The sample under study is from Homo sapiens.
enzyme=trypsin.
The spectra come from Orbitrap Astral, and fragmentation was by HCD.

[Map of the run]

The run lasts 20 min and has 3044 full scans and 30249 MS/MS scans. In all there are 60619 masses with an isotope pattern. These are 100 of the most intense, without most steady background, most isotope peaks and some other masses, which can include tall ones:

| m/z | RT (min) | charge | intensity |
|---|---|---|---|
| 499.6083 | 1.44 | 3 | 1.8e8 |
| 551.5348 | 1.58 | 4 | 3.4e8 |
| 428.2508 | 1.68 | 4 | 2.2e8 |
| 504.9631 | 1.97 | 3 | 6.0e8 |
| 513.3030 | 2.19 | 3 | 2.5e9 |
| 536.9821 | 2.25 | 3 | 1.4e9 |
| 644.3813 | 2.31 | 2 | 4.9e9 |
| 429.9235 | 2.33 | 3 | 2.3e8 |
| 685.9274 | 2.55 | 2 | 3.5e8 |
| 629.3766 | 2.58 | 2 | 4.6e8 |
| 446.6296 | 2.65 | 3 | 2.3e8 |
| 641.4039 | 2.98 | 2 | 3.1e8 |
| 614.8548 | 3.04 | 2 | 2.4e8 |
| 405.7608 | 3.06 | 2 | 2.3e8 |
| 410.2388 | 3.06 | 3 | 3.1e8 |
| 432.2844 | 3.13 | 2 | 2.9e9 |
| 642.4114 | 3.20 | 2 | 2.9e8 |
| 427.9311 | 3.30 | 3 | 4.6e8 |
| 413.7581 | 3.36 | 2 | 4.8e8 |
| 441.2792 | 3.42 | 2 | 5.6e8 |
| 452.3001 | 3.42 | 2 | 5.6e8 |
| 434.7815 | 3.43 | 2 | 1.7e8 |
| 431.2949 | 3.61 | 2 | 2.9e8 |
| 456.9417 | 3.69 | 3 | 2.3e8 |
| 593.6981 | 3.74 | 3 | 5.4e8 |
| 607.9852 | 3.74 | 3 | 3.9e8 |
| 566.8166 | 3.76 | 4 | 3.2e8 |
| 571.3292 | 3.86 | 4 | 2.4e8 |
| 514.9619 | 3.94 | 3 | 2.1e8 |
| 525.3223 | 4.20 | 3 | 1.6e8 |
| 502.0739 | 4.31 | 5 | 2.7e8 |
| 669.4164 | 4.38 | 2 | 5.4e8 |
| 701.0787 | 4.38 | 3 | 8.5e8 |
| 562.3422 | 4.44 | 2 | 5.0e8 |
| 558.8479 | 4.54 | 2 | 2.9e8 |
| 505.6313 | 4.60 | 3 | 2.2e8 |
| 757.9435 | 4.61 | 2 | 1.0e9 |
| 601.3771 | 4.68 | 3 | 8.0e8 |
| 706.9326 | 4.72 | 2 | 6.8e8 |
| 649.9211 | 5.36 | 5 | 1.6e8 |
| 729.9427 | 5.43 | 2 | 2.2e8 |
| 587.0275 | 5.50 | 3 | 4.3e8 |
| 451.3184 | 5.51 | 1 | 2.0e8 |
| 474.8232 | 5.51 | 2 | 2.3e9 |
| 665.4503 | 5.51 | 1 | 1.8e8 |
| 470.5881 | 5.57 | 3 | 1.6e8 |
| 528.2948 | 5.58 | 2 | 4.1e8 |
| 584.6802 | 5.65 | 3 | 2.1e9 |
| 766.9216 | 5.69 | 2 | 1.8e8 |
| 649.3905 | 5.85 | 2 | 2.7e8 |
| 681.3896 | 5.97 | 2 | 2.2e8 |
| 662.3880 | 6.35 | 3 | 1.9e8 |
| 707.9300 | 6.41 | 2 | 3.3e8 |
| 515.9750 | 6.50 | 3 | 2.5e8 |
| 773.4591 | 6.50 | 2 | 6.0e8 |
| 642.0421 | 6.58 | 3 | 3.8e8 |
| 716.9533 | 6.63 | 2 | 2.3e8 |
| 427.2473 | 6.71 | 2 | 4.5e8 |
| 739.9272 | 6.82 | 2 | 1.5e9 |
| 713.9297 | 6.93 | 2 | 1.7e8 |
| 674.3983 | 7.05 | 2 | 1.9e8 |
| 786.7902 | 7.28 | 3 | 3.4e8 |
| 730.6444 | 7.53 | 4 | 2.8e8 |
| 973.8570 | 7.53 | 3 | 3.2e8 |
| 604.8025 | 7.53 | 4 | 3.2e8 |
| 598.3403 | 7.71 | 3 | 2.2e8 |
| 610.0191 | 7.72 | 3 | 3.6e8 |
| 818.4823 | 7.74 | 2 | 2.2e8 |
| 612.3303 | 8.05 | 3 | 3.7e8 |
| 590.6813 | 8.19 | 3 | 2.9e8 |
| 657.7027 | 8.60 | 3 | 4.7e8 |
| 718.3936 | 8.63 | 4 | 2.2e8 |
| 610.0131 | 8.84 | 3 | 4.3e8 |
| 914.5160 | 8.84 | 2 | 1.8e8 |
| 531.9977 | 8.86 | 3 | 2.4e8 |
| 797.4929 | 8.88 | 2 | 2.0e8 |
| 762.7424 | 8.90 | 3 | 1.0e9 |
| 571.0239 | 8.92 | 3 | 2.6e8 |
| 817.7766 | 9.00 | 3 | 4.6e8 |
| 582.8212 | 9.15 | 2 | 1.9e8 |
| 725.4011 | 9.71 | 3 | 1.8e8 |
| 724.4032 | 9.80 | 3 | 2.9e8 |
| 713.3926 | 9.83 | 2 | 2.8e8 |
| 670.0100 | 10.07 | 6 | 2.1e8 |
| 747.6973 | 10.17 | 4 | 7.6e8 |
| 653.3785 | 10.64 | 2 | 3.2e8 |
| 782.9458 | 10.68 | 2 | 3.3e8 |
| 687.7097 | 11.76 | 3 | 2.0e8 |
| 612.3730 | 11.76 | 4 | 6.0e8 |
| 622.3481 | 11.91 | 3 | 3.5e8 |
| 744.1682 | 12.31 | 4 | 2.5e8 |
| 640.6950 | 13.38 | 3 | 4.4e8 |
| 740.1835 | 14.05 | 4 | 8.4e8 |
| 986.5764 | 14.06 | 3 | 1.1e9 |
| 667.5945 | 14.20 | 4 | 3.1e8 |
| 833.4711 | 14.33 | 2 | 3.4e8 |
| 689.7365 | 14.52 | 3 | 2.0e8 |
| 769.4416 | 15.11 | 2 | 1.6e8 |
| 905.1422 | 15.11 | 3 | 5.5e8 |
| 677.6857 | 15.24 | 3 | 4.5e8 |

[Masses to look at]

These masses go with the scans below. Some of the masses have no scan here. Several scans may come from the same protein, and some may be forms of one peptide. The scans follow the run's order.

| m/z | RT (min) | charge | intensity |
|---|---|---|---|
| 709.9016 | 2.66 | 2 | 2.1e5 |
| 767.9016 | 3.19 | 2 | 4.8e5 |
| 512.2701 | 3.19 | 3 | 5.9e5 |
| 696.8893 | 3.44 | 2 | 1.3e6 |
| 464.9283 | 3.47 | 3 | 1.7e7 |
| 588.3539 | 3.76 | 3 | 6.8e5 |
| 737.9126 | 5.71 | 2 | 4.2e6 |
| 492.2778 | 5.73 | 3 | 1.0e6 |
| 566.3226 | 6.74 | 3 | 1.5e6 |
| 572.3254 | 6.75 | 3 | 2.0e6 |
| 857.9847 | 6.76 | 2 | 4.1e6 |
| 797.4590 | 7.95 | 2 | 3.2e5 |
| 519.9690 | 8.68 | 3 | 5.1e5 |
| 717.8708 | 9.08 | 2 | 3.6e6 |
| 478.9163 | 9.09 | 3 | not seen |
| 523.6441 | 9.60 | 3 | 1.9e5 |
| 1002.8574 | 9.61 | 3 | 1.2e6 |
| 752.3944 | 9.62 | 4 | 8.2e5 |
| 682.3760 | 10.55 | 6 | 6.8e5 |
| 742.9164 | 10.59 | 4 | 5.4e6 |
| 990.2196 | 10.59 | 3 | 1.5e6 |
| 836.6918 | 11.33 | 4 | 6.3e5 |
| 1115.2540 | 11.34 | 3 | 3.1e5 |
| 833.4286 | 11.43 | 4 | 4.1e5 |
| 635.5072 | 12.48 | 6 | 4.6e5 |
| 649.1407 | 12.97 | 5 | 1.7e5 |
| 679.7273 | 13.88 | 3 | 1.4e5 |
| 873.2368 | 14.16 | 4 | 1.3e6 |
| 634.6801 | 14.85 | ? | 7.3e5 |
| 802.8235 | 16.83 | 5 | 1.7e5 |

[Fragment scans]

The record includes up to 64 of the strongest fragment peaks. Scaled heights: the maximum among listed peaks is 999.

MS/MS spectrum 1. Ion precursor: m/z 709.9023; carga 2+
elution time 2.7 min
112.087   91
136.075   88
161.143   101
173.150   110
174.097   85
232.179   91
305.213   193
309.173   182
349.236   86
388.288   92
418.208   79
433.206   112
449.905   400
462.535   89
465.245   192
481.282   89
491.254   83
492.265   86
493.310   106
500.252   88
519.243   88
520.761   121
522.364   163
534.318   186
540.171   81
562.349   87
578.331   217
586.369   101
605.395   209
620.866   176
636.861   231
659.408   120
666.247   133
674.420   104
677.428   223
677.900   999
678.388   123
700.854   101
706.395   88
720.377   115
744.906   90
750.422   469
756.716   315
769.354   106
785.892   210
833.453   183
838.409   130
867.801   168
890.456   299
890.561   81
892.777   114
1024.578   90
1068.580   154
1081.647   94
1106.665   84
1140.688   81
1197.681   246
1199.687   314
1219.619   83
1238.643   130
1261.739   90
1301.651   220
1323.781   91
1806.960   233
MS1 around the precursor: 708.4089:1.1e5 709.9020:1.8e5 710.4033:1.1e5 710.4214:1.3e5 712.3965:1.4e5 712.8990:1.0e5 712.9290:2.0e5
Labelled peaks: y2 at 522.364 | b1 at 465.245 | b2 at 578.331 | b4 at 750.422 | y3-64 at 605.395 | y6-64 at 890.561 | b5-64 at 833.453 | parent-64^2+ at 677.900 | whole tag at 305.213
Assignment: [TMTpro]-C[Carbamidomethyl]ITAM[Oxidation]AK[TMTpro]
Match probability: 90%
Next best: none

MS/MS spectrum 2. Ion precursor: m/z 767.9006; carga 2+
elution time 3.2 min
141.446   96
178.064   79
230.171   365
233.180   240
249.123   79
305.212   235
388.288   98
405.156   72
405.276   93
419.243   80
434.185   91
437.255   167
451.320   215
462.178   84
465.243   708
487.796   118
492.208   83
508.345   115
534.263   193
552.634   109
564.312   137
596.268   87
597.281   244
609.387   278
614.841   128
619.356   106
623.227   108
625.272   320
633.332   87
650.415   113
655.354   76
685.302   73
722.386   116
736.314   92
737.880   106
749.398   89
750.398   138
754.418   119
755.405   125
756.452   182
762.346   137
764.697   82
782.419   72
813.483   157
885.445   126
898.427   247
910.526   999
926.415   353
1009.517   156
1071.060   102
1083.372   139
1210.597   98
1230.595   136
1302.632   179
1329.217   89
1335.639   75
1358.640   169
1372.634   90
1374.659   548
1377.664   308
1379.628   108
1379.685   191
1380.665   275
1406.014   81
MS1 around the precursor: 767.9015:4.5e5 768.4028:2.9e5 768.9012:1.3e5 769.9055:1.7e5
Labelled peaks: y1 at 451.320 | y2 at 508.345 | y3 at 609.387 | y4 at 756.452 | y5 at 813.483 | y6 at 910.526 | b1 at 465.243 | b2 at 625.272 | b5 at 926.415 | a1 at 437.255 | a2 at 597.281 | a5 at 898.427 | internal-C[Carbamidomethyl]PGF at 462.178 | whole tag at 305.212
Assignment: [TMTpro]-C[Carbamidomethyl]C[Carbamidomethyl]PGFTGK[TMTpro]
Match probability: 99%
Next best: none

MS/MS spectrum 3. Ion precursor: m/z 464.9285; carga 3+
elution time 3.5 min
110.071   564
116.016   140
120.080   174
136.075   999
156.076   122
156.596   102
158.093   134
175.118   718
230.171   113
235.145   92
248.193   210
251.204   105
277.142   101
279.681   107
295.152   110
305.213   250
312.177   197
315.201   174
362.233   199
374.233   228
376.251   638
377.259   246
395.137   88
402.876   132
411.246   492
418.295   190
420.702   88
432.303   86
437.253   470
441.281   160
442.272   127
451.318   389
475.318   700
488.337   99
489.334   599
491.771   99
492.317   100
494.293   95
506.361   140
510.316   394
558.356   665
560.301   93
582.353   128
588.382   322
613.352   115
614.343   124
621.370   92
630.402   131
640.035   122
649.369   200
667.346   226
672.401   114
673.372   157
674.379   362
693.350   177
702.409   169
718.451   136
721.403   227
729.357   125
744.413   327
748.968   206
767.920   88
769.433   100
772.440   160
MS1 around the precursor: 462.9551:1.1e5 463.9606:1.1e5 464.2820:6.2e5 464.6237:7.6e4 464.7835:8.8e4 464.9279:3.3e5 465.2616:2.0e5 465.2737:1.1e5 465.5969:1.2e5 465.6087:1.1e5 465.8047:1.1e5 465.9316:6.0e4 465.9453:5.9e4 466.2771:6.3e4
Labelled peaks: y1 at 175.118 | y2 at 312.177 | y3 at 411.246 | y4 at 510.316 | y5 at 673.372 | y6 at 744.413 | b1 at 376.251 | b2 at 489.334 | b3 at 649.369 | y1-17 at 158.093 | y2-17 at 295.152 | a3 at 621.370 | internal-C[Carbamidomethyl]AY at 395.137 | H immonium at 110.071 | Y immonium at 136.075 | whole tag at 305.213
Assignment: [TMTpro]-ALC[Carbamidomethyl]AYVVHR
Match probability: 99%
Next best: none

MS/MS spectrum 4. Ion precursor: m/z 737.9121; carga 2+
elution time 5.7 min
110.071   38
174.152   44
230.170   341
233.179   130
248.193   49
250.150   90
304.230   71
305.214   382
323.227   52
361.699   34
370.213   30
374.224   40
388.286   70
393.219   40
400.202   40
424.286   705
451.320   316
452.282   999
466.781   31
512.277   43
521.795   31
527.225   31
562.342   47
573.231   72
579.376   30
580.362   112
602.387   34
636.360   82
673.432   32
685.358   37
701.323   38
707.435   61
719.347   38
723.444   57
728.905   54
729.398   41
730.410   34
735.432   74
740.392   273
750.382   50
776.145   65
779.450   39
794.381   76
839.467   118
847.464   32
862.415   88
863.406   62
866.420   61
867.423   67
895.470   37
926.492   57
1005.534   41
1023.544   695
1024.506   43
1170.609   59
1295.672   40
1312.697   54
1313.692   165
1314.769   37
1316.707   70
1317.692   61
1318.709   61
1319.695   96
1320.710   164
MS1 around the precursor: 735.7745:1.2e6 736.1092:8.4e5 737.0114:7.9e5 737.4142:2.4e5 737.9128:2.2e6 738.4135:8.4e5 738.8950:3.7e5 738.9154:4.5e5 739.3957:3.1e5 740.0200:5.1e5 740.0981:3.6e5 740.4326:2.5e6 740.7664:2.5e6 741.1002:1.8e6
Labelled peaks: y1 at 451.320 | y2 at 580.362 | y3 at 740.392 | y4 at 839.467 | y5 at 926.492 | y6 at 1023.544 | y6^2+ at 512.277 | b1 at 452.282 | b3 at 636.360 | b4 at 735.432 | b5 at 895.470 | b6 at 1024.506 | y6-18 at 1005.534 | a1 at 424.286 | a4 at 707.435 | parent-18^2+ at 728.905 | parent-17^2+ at 729.398 | internal-PSVC[Carbamidomethyl]E at 573.231 | whole tag at 305.214
Assignment: [TMTpro]-FPSVC[Carbamidomethyl]EK[TMTpro]
Match probability: 99%
Next best: none

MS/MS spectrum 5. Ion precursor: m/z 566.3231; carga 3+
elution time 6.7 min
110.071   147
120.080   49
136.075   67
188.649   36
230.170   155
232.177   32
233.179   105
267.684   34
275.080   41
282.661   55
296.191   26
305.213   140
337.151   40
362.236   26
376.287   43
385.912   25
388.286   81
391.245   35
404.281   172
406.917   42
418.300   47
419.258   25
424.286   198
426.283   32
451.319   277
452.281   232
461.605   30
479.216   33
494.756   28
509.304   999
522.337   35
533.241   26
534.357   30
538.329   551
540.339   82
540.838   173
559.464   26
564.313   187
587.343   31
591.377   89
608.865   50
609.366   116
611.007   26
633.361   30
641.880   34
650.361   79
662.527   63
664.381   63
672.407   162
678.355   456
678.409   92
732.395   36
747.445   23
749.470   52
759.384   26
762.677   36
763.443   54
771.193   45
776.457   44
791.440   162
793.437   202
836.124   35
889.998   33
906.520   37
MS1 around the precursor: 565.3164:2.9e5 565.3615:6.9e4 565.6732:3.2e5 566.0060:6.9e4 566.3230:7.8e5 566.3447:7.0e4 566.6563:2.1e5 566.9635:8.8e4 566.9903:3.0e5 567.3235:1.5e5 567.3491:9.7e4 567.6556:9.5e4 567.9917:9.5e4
Labelled peaks: y1 at 451.319 | y2 at 534.357 | y2^2+ at 267.684 | y3 at 591.377 | y3^2+ at 296.191 | y4 at 678.409 | y5 at 793.437 | y6 at 906.520 | b1 at 404.281 | b2 at 564.313 | b3 at 678.355 | b4 at 791.440 | a1 at 376.287 | a3 at 650.361 | a4 at 763.443 | whole tag at 305.213
Assignment: [TMTpro]-VC[Carbamidomethyl]NLIDSGT[Dehydrated]K[TMTpro]
Match probability: 90%
Next best: none

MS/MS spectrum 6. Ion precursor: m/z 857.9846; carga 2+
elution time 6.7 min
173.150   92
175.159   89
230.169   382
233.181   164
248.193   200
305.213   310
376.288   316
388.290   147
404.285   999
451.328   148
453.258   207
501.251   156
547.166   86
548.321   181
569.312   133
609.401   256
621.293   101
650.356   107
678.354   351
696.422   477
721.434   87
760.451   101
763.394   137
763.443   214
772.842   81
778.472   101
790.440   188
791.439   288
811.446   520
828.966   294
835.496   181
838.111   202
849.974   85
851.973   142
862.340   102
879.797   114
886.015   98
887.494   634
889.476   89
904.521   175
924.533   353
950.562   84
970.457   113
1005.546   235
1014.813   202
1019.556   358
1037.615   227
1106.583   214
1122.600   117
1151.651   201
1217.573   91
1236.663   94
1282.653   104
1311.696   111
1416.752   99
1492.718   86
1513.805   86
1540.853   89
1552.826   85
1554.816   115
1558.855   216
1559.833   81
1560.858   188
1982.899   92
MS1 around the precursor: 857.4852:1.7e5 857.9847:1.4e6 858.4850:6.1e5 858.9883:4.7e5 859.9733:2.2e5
Compared with scan 5, this peptide measures about 18.01 Da heavier. The peaks in common include scan 5's b1, b3, b4 and y1. Moved by the same mass: scan 5's y4 to 696.422, y5 to 811.446, y6 to 924.533.
Labelled peaks: y1 at 451.328 | y3 at 609.401 | y4 at 696.422 | y5 at 811.446 | y6 at 924.533 | y7 at 1037.615 | y8 at 1151.651 | y9 at 1311.696 | b1 at 404.285 | b3 at 678.354 | b4 at 791.439 | b5 at 904.521 | b6 at 1019.556 | b7 at 1106.583 | b5-17 at 887.494 | a1 at 376.288 | a3 at 650.356 | a4 at 763.443 | internal-C[Carbamidomethyl]NLI at 501.251 | whole tag at 305.213
Assignment: [TMTpro]-VC[Carbamidomethyl]NLIDSGTK[TMTpro]
Match probability: 99%
Next best: none

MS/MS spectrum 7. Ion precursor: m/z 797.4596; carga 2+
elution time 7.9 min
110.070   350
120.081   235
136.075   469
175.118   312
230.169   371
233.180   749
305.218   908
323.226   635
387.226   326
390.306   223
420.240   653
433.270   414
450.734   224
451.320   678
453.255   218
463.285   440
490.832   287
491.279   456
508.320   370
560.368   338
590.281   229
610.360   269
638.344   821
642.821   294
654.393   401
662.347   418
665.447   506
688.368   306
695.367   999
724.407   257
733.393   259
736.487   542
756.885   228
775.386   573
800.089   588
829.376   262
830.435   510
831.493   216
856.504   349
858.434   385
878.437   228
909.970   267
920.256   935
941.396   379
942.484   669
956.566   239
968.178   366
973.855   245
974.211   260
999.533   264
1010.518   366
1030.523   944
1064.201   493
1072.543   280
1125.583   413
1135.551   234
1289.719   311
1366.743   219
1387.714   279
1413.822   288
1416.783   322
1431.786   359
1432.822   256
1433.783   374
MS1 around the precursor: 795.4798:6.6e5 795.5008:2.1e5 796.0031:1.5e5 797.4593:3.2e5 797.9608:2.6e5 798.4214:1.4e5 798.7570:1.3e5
Labelled peaks: y1 at 451.320 | y3 at 665.447 | y4 at 736.487 | y6 at 956.566 | b1 at 420.240 | b2 at 491.279 | b3 at 638.344 | b4 at 695.367 | b5 at 858.434 | b7 at 1030.523 | b8-18 at 1125.583 | a2 at 463.285 | a3 at 610.360 | a5 at 830.435 | F immonium at 120.081 | Y immonium at 136.075
Assignment: [TMTpro]-DAFGYATLK[TMTpro]
Match probability: 99%
Next best: none

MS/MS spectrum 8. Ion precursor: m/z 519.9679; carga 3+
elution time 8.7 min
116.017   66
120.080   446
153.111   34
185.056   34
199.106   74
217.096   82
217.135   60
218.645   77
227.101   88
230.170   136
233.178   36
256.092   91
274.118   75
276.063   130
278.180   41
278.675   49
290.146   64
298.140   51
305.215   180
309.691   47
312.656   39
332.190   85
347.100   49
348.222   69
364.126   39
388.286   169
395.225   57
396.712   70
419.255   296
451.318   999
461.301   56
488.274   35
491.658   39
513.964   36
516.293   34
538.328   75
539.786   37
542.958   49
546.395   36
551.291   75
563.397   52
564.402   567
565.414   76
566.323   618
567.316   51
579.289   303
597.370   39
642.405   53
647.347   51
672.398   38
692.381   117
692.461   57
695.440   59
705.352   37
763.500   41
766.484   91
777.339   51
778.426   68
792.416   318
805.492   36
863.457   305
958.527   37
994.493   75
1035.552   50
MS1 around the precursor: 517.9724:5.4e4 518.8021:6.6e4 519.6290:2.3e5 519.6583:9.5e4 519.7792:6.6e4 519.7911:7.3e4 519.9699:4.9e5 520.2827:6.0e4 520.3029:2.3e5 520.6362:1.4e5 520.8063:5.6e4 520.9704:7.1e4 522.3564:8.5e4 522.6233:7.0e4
Labelled peaks: y1 at 451.318 | y2 at 564.402 | y3 at 695.440 | y3^2+ at 348.222 | y4 at 766.484 | b1 at 419.255 | b2 at 566.323 | b4 at 792.416 | b5 at 863.457 | b6 at 994.493 | y6-17^2+ at 488.274 | a2 at 538.328 | parent-18^3+ at 513.964 | internal-PE-28 at 199.106 | internal-PE at 227.101 | internal-PEA at 298.140 | F immonium at 120.080 | whole tag at 305.215
Assignment: [TMTpro]-NFPEAMLK[TMTpro]
Match probability: 99%
Next best: none

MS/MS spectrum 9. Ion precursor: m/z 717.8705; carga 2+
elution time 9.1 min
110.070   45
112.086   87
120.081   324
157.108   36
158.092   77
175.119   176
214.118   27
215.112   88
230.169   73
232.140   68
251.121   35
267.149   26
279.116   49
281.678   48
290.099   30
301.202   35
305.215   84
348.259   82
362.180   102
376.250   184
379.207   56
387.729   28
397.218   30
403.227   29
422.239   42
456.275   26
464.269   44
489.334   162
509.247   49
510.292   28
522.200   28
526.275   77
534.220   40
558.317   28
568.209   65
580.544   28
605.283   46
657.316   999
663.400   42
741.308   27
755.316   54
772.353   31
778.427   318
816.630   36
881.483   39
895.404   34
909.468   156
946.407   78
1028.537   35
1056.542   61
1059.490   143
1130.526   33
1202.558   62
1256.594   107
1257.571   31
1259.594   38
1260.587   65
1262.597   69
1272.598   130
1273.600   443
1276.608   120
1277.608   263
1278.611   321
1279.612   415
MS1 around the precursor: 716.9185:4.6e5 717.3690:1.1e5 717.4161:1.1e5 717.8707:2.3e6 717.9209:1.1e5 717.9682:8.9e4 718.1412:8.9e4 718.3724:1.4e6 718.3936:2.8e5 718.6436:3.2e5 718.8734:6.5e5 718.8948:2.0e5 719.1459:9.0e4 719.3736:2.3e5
Labelled peaks: y1 at 175.119 | y2 at 232.140 | y3 at 379.207 | y4 at 526.275 | y5 at 657.316 | y6 at 772.353 | y8 at 946.407 | y9 at 1059.490 | b1 at 376.250 | b2 at 489.334 | b4 at 663.400 | b5 at 778.427 | b6 at 909.468 | b7 at 1056.542 | y1-18 at 157.108 | y1-17 at 158.092 | y2-17 at 215.112 | y3-17 at 362.180 | y4-17 at 509.247 | y6-17 at 755.316 | a1 at 348.259 | a7 at 1028.537 | internal-MF-28 at 251.121 | internal-MF at 279.116 | internal-SSD at 290.099 | R-17 immonium at 112.086 | F immonium at 120.081 | whole tag at 305.215
Assignment: [TMTpro]-AISSDMFFGR
Match probability: 99%
Next best: none

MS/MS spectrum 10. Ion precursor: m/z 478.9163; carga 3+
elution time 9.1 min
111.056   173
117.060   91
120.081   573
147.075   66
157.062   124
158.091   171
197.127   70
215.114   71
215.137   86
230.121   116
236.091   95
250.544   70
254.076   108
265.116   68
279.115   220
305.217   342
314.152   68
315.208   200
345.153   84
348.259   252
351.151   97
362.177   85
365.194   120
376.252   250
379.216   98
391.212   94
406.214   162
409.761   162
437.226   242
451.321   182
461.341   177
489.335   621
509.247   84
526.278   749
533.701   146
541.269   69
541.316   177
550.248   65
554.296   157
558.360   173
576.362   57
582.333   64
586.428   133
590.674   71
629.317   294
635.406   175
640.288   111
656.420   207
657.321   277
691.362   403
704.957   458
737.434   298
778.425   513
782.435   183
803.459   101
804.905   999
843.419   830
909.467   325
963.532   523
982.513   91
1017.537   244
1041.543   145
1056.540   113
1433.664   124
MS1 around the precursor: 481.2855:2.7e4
The same neutral mass as scan 9, in a different charge state and at about the same time. The peaks in common include that scan's b1, b2, b5, b6, b7, y4 and y5.
Labelled peaks: y4 at 526.278 | y5 at 657.321 | b1 at 376.252 | b2 at 489.335 | b3 at 576.362 | b5 at 778.425 | b6 at 909.467 | b7 at 1056.540 | y1-17 at 158.091 | y2-17 at 215.114 | y3-17 at 362.177 | y4-17 at 509.247 | y5-17 at 640.288 | b3-18 at 558.360 | a1 at 348.259 | a2 at 461.341 | F immonium at 120.081 | whole tag at 305.217
Assignment: [TMTpro]-AISSDMFFGR
Match probability: 99%
Next best: none

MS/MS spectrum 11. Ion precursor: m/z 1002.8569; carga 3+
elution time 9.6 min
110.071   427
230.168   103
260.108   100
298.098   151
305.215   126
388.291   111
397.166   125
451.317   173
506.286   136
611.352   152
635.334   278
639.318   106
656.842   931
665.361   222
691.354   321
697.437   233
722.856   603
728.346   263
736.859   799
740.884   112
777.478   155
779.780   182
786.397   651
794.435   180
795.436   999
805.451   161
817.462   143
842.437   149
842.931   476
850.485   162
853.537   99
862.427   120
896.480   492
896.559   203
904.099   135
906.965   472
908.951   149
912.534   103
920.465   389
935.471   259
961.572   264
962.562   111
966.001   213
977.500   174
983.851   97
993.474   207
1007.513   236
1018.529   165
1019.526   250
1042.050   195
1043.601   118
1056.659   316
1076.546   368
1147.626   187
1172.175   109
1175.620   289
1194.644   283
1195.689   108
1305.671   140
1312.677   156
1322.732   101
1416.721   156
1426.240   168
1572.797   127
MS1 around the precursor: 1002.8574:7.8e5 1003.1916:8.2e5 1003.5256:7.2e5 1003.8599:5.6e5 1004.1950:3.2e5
Labelled peaks: y1 at 451.317 | y2 at 611.352 | y4 at 795.436 | y5 at 896.480 | y8 at 1194.644 | y9 at 1322.732 | y14^2+ at 966.001 | b2 at 506.286 | b3 at 635.334 | b5 at 805.451 | b6 at 920.465 | b7 at 1019.526 | b8 at 1076.546 | b9 at 1175.620 | b10 at 1312.677 | b10^2+ at 656.842 | b11^2+ at 736.859 | b12^2+ at 786.397 | b13^2+ at 842.931 | b14^2+ at 906.965 | b15^2+ at 935.471 | y6-17 at 1007.513 | y9-17 at 1305.671 | b11-17^2+ at 728.346 | a9 at 1147.626 | internal-C[Carbamidomethyl]V at 260.108 | internal-HC[Carbamidomethyl] at 298.098 | internal-VHC[Carbamidomethyl] at 397.166 | H immonium at 110.071 | whole tag at 305.215
Assignment: [TMTpro]-SNELGDVGVHC[Carbamidomethyl]VLQGLQTPSC[Carbamidomethyl]K[TMTpro]
Match probability: 99%
Next best: none

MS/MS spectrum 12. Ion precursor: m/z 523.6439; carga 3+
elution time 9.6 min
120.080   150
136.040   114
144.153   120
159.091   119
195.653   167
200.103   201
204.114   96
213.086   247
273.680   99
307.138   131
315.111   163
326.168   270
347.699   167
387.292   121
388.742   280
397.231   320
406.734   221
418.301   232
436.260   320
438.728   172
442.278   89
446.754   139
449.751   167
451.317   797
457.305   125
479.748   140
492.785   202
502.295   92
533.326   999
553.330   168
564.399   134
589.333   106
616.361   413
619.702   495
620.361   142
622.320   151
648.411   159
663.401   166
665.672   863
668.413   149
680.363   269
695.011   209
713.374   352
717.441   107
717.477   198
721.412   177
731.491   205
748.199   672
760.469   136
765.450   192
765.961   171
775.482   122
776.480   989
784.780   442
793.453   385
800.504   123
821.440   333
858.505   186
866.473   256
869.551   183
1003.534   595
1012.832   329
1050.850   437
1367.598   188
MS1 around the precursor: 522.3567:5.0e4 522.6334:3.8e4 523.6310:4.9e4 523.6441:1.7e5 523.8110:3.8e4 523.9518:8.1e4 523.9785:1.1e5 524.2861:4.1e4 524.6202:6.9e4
Labelled peaks: y1 at 451.317 | y2 at 564.399 | y4 at 776.480 | y4^2+ at 388.742 | b1 at 418.301 | b2 at 533.326 | b3 at 680.363 | b4 at 793.453 | b3-64 at 616.361 | a4 at 765.450 | internal-IPD at 326.168
Assignment: [TMTpro]-LDM[Oxidation]IPDLK[TMTpro]
Match probability: 99%
Next best: none

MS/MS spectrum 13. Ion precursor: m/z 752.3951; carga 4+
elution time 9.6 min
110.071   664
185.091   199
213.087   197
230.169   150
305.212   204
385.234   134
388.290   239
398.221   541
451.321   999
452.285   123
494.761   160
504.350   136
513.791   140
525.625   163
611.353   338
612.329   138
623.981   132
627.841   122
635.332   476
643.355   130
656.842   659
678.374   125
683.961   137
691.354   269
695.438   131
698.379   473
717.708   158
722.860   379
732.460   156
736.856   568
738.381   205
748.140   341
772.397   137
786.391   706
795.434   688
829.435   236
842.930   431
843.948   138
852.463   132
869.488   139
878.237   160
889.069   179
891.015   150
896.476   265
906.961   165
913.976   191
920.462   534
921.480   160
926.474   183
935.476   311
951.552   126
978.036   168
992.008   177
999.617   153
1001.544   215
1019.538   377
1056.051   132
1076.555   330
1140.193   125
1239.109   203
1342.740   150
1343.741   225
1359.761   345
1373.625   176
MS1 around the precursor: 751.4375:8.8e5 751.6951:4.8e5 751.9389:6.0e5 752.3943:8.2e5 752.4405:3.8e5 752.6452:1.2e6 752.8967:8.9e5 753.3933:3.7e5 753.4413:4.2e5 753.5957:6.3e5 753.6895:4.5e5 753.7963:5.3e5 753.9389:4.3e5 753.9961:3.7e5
The same neutral mass as scan 11, in a different charge state and at about the same time. Shared peaks include scan 11's b12^2+, b13^2+, b14^2+, b15^2+, y1, y2, y4 and y5.
Labelled peaks: y1 at 451.321 | y2 at 611.353 | y3 at 698.379 | y4 at 795.434 | y4^2+ at 398.221 | y5 at 896.476 | b3 at 635.332 | b6 at 920.462 | b7 at 1019.538 | b8 at 1076.555 | b10^2+ at 656.842 | b11^2+ at 736.856 | b12^2+ at 786.391 | b13^2+ at 842.930 | b14^2+ at 906.961 | b15^2+ at 935.476 | b16^2+ at 992.008 | b17^2+ at 1056.051 | b15-18^2+ at 926.474 | parent-17^4+ at 748.140 | internal-PS at 185.091 | H immonium at 110.071 | whole tag at 305.212
Assignment: [TMTpro]-SNELGDVGVHC[Carbamidomethyl]VLQGLQTPSC[Carbamidomethyl]K[TMTpro]
Match probability: 99%
Next best: none

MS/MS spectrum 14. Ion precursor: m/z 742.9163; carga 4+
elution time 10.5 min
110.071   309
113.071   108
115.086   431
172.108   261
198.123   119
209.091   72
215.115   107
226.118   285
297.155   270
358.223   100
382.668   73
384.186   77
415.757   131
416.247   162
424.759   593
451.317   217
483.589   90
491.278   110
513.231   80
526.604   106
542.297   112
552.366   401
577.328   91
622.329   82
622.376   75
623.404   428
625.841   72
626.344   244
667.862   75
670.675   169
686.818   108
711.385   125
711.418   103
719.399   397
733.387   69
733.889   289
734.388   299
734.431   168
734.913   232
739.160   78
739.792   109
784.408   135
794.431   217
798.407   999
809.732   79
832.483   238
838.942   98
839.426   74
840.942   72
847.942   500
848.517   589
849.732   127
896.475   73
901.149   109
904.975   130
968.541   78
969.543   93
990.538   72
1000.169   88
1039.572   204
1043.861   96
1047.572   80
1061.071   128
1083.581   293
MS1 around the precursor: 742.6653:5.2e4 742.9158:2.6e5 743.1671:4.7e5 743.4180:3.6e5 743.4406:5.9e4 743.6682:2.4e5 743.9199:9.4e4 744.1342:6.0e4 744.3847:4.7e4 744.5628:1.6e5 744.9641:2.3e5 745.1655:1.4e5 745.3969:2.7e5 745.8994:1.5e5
Labelled peaks: y1 at 451.317 | y2 at 552.366 | y3 at 623.404 | y5 at 848.517 | y5^2+ at 424.759 | b3 at 719.399 | b4 at 832.483 | b5 at 969.543 | b6 at 1083.581 | b6^2+ at 542.297 | b8^2+ at 626.344 | b10^2+ at 733.889 | b11^2+ at 798.407 | b12^2+ at 847.942 | b16^2+ at 1061.071 | y4-17 at 734.431 | y5-18^2+ at 415.757 | y5-17^2+ at 416.247 | b9-18^2+ at 667.862 | b12-18^2+ at 838.942 | b12-17^2+ at 839.426 | internal-PQ-28 at 198.123 | internal-GR[Deamidated] at 215.115 | internal-PQ at 226.118 | internal-PQA at 297.155 | internal-NPAT at 384.186 | internal-PATNE at 513.231 | H immonium at 110.071 | b10^2+ iso1 at 734.388
Assignment: [TMTpro]-WIDIHNPATNEVIGR[Deamidated]VPQATK[TMTpro]
Match probability: 99%
Next best: none

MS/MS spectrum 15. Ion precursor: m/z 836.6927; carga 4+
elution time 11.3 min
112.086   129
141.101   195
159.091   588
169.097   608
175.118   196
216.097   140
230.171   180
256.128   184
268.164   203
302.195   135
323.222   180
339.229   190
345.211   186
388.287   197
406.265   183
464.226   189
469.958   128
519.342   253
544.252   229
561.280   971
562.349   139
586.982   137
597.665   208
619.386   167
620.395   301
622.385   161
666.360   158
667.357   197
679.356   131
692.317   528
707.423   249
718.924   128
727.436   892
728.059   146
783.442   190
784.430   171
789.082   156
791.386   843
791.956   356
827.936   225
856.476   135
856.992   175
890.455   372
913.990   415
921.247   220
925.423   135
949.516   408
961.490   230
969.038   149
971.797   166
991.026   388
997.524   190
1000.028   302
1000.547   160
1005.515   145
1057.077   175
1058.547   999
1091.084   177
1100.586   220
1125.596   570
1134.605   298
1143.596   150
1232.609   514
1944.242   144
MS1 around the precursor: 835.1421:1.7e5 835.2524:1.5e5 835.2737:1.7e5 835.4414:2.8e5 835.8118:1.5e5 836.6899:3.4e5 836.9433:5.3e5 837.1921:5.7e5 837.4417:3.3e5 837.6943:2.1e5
Labelled peaks: y1 at 175.118 | y4 at 464.226 | y5 at 561.280 | y6 at 692.317 | y7 at 791.386 | y8 at 890.455 | y9 at 961.490 | y10 at 1058.547 | y12 at 1232.609 | b1 at 406.265 | b2 at 519.342 | b3 at 620.395 | b4 at 707.423 | b7^2+ at 727.436 | b8^2+ at 791.956 | b9^2+ at 856.476 | b10^2+ at 913.990 | b11^2+ at 949.516 | b12^2+ at 1000.028 | b15^2+ at 1143.596 | y5-17 at 544.252 | b7-17^2+ at 718.924 | b8-17^2+ at 783.442 | b12-18^2+ at 991.026 | b14-18^2+ at 1091.084 | b15-18^2+ at 1134.605 | internal-PA-28 at 141.101 | internal-PA at 169.097 | internal-SQ at 216.097 | internal-SPA at 256.128 | internal-PAV at 268.164 | internal-K[TMTpro]E at 562.349 | internal-WK[TMTpro] at 619.386 | R-17 immonium at 112.086 | W immonium at 159.091
Assignment: [TMTpro]-TITSQWK[TMTpro]EEDATLSSPAVVMPTMGR
Match probability: 99%
Next best: none

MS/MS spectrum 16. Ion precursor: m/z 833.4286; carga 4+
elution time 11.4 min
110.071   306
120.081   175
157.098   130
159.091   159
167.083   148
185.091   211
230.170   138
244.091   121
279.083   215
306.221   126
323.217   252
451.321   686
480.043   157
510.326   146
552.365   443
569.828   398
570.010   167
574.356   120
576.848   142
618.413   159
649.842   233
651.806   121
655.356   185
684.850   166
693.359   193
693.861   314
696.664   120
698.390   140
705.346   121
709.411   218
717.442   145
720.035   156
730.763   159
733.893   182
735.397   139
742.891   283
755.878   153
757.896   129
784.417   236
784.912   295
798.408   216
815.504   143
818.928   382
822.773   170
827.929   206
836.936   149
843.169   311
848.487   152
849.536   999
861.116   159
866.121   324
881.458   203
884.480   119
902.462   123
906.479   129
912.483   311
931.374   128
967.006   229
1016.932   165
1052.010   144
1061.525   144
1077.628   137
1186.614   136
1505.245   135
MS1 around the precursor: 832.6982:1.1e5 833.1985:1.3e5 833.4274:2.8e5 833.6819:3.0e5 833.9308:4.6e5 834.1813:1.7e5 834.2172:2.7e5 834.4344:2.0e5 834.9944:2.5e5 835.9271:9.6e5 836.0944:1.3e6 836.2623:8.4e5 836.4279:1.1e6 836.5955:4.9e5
Labelled peaks: y1 at 451.321 | y2 at 552.365 | y5 at 849.536 | b8^2+ at 569.828 | b9^2+ at 649.842 | b10^2+ at 693.359 | b11^2+ at 742.891 | b13^2+ at 836.936 | b10-17^2+ at 684.850 | b11-18^2+ at 733.893 | b12-18^2+ at 784.417 | b12-17^2+ at 784.912 | b13-18^2+ at 827.929 | b14-18^2+ at 884.480 | b17-18^2+ at 1052.010 | H immonium at 110.071 | b10^2+ iso1 at 693.861
Assignment: [TMTpro]-GLQVVEHAC[Carbamidomethyl]SVTSLM[Oxidation]MGETMPSITK[TMTpro]
Match probability: 40%
Next best: [TMTpro]-GLQVVEHAC[Carbamidomethyl]SVTSLMMGETM[Oxidation]PSITK[TMTpro] - 25%; [TMTpro]-GLQVVEHAC[Carbamidomethyl]SVTSLMM[Oxidation]GETMPSITK[TMTpro] - 20%

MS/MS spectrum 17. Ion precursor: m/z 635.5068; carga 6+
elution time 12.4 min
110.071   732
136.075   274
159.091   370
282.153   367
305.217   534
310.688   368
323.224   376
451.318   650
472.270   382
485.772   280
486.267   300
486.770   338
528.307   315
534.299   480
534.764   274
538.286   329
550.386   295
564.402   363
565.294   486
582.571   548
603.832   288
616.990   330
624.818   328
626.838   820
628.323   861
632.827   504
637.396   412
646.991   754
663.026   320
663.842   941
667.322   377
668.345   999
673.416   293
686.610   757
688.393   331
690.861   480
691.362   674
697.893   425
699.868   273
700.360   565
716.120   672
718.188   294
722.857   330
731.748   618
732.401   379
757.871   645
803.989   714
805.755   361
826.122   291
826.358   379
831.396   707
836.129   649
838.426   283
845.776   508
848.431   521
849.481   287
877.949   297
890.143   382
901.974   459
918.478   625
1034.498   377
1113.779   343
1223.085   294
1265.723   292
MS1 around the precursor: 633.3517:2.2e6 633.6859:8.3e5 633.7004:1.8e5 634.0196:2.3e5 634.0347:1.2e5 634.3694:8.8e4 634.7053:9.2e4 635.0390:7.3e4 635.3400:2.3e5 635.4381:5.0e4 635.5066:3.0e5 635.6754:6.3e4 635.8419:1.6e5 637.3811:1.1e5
Labelled peaks: no assignments
Assignment: no peptide assigned

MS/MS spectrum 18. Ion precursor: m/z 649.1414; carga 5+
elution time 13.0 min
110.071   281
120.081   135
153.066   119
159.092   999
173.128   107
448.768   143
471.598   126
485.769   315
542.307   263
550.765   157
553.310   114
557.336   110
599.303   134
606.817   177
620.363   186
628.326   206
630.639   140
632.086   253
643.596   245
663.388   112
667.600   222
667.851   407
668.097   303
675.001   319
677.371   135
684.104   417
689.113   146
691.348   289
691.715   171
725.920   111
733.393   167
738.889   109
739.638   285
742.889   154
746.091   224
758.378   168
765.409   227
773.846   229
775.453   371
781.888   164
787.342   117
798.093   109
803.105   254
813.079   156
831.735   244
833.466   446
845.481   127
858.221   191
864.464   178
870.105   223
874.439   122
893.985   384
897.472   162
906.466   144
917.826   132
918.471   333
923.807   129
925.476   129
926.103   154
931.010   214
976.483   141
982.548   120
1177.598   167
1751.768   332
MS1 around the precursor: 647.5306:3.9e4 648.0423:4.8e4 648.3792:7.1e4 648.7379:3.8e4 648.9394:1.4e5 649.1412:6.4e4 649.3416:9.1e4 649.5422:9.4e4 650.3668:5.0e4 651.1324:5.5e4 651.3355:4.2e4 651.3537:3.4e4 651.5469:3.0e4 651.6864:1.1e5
Labelled peaks: no assignments
Assignment: not identified

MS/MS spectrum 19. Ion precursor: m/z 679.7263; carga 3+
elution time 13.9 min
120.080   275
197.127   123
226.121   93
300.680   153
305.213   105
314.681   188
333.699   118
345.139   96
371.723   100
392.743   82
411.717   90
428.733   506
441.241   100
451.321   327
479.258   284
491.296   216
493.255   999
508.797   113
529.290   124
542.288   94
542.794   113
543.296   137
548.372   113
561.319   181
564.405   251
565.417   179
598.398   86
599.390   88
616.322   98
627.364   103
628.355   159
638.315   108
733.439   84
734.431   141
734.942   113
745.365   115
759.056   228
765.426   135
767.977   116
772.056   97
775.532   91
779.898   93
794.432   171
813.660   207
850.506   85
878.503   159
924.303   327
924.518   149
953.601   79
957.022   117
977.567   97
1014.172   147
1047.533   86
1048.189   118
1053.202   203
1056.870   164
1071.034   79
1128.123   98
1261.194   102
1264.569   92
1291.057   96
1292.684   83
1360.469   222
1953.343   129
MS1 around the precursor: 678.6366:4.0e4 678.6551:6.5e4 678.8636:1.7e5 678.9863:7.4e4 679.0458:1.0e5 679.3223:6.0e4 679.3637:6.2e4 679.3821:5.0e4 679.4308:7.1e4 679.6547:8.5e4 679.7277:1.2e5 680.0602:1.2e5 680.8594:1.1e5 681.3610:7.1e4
Labelled peaks: y1 at 451.321 | y2 at 564.405 | y5 at 953.601 | b1 at 491.296 | b2 at 628.355 | b2^2+ at 314.681 | b4^2+ at 428.733 | b5^2+ at 493.255 | b6^2+ at 542.794 | b7^2+ at 616.322 | y10-17^2+ at 765.426 | F immonium at 120.080 | whole tag at 305.213 | b6^2+ iso1 at 543.296
Assignment: [TMTpro]-WHLDEVFLELK[TMTpro]
Match probability: 99%
Next best: none

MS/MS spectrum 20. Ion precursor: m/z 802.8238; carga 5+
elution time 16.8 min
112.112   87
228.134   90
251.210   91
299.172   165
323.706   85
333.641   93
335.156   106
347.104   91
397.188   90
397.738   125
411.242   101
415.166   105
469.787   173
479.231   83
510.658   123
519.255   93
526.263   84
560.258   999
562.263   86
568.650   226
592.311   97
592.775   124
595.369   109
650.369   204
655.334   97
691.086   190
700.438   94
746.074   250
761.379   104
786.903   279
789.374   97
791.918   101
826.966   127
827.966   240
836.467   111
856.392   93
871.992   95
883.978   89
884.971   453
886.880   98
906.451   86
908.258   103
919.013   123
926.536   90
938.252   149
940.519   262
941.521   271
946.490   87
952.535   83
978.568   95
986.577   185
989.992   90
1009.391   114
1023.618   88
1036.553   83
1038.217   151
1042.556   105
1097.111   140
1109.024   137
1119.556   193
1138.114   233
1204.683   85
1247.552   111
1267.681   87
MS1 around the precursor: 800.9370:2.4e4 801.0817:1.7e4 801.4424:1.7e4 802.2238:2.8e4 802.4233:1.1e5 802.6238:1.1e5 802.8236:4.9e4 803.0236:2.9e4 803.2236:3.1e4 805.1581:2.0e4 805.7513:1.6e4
Labelled peaks: y4 at 560.258 | y10 at 1247.552 | b12^2+ at 826.966 | b13^2+ at 883.978 | b14^2+ at 940.519 | b21^2+ at 1267.681 | b19-18^2+ at 1138.114 | internal-GLQ at 299.172
Assignment: [TMTpro]-TLPTLQELHLSDNLLGDAGLQLLC[Carbamidomethyl]EGLLDPQC[Carbamidomethyl]R via the M+3 peak
Match probability: 55%
Next best: none

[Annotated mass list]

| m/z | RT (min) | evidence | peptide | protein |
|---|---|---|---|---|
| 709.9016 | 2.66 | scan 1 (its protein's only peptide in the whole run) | [TMTpro]-C[Carbamidomethyl]ITAM[Oxidation]AK[TMTpro] | PXN (rests on one peptide) |
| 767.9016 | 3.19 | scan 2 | [TMTpro]-C[Carbamidomethyl]C[Carbamidomethyl]PGFTGK[TMTpro] | EMILIN3 |
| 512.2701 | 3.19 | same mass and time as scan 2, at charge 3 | [TMTpro]-C[Carbamidomethyl]C[Carbamidomethyl]PGFTGK[TMTpro] | EMILIN3 |
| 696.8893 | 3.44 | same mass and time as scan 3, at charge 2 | [TMTpro]-ALC[Carbamidomethyl]AYVVHR | EMILIN3 |
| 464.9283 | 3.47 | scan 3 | [TMTpro]-ALC[Carbamidomethyl]AYVVHR | EMILIN3 |
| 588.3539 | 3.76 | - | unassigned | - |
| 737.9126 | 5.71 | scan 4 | [TMTpro]-FPSVC[Carbamidomethyl]EK[TMTpro] | MYOF |
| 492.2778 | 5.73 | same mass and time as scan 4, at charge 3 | [TMTpro]-FPSVC[Carbamidomethyl]EK[TMTpro] | MYOF |
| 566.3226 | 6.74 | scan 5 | [TMTpro]-VC[Carbamidomethyl]NLIDSGT[Dehydrated]K[TMTpro] | ALDH6A1 |
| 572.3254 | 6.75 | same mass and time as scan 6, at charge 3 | [TMTpro]-VC[Carbamidomethyl]NLIDSGTK[TMTpro] | ALDH6A1 |
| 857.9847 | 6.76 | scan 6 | [TMTpro]-VC[Carbamidomethyl]NLIDSGTK[TMTpro] | ALDH6A1 |
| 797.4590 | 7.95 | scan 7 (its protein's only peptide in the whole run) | [TMTpro]-DAFGYATLK[TMTpro] | RICTOR (rests on one peptide) |
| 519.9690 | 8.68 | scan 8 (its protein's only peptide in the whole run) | [TMTpro]-NFPEAMLK[TMTpro] | ABCA2 (rests on one peptide) |
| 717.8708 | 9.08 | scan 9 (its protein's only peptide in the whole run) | [TMTpro]-AISSDMFFGR | ARFGAP2 (rests on one peptide) |
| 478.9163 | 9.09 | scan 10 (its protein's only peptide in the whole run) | [TMTpro]-AISSDMFFGR | ARFGAP2 (rests on one peptide) |
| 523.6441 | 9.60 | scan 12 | [TMTpro]-LDM[Oxidation]IPDLK[TMTpro] | MYOF |
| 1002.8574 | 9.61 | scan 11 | [TMTpro]-SNELGDVGVHC[Carbamidomethyl]VLQGLQTPSC[Carbamidomethyl]K[TMTpro] | RNH1 |
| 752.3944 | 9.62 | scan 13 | [TMTpro]-SNELGDVGVHC[Carbamidomethyl]VLQGLQTPSC[Carbamidomethyl]K[TMTpro] | RNH1 |
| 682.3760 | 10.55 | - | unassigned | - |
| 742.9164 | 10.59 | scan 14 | [TMTpro]-WIDIHNPATNEVIGR[Deamidated]VPQATK[TMTpro] | ALDH6A1 |
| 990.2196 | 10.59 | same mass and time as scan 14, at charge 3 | [TMTpro]-WIDIHNPATNEVIGR[Deamidated]VPQATK[TMTpro] | ALDH6A1 |
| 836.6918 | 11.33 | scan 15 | [TMTpro]-TITSQWK[TMTpro]EEDATLSSPAVVMPTMGR | ALDH6A1 |
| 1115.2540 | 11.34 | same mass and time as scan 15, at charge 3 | [TMTpro]-TITSQWK[TMTpro]EEDATLSSPAVVMPTMGR | ALDH6A1 |
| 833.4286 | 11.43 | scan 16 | [TMTpro]-GLQVVEHAC[Carbamidomethyl]SVTSLM[Oxidation]MGETMPSITK[TMTpro] (site uncertain) | ALDH6A1 |
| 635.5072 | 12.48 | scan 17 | unassigned | - |
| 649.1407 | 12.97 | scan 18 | unassigned | - |
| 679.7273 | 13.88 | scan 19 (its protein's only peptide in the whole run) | [TMTpro]-WHLDEVFLELK[TMTpro] | COA1 (rests on one peptide) |
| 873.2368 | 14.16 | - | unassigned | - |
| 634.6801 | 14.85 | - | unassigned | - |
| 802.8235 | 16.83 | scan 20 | [TMTpro]-TLPTLQELHLSDNLLGDAGLQLLC[Carbamidomethyl]EGLLDPQC[Carbamidomethyl]R via the M+3 peak (uncertain) | RNH1, if the peptide is right |

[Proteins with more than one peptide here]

- Scans 2 and 3: 2 peptides of EMILIN-3 (EMILIN3, Q9NT22). These scans cover residues 57-65 and 120-127 of its 766 residues.
- Scans 4 and 12: 2 peptides of Myoferlin (MYOF, Q9NZM1). These scans cover residues 431-437 and 1921-1928 of its 2061 residues.
- Scans 5, 6, 14, 15 and 16: 4 peptides of Methylmalonate-semialdehyde/malonate-semialdehyde dehydrogenase [acylating], mitochondrial (ALDH6A1, Q02252). These scans cover residues 56-76, 141-165, 367-376 and 511-535 of its 535 residues.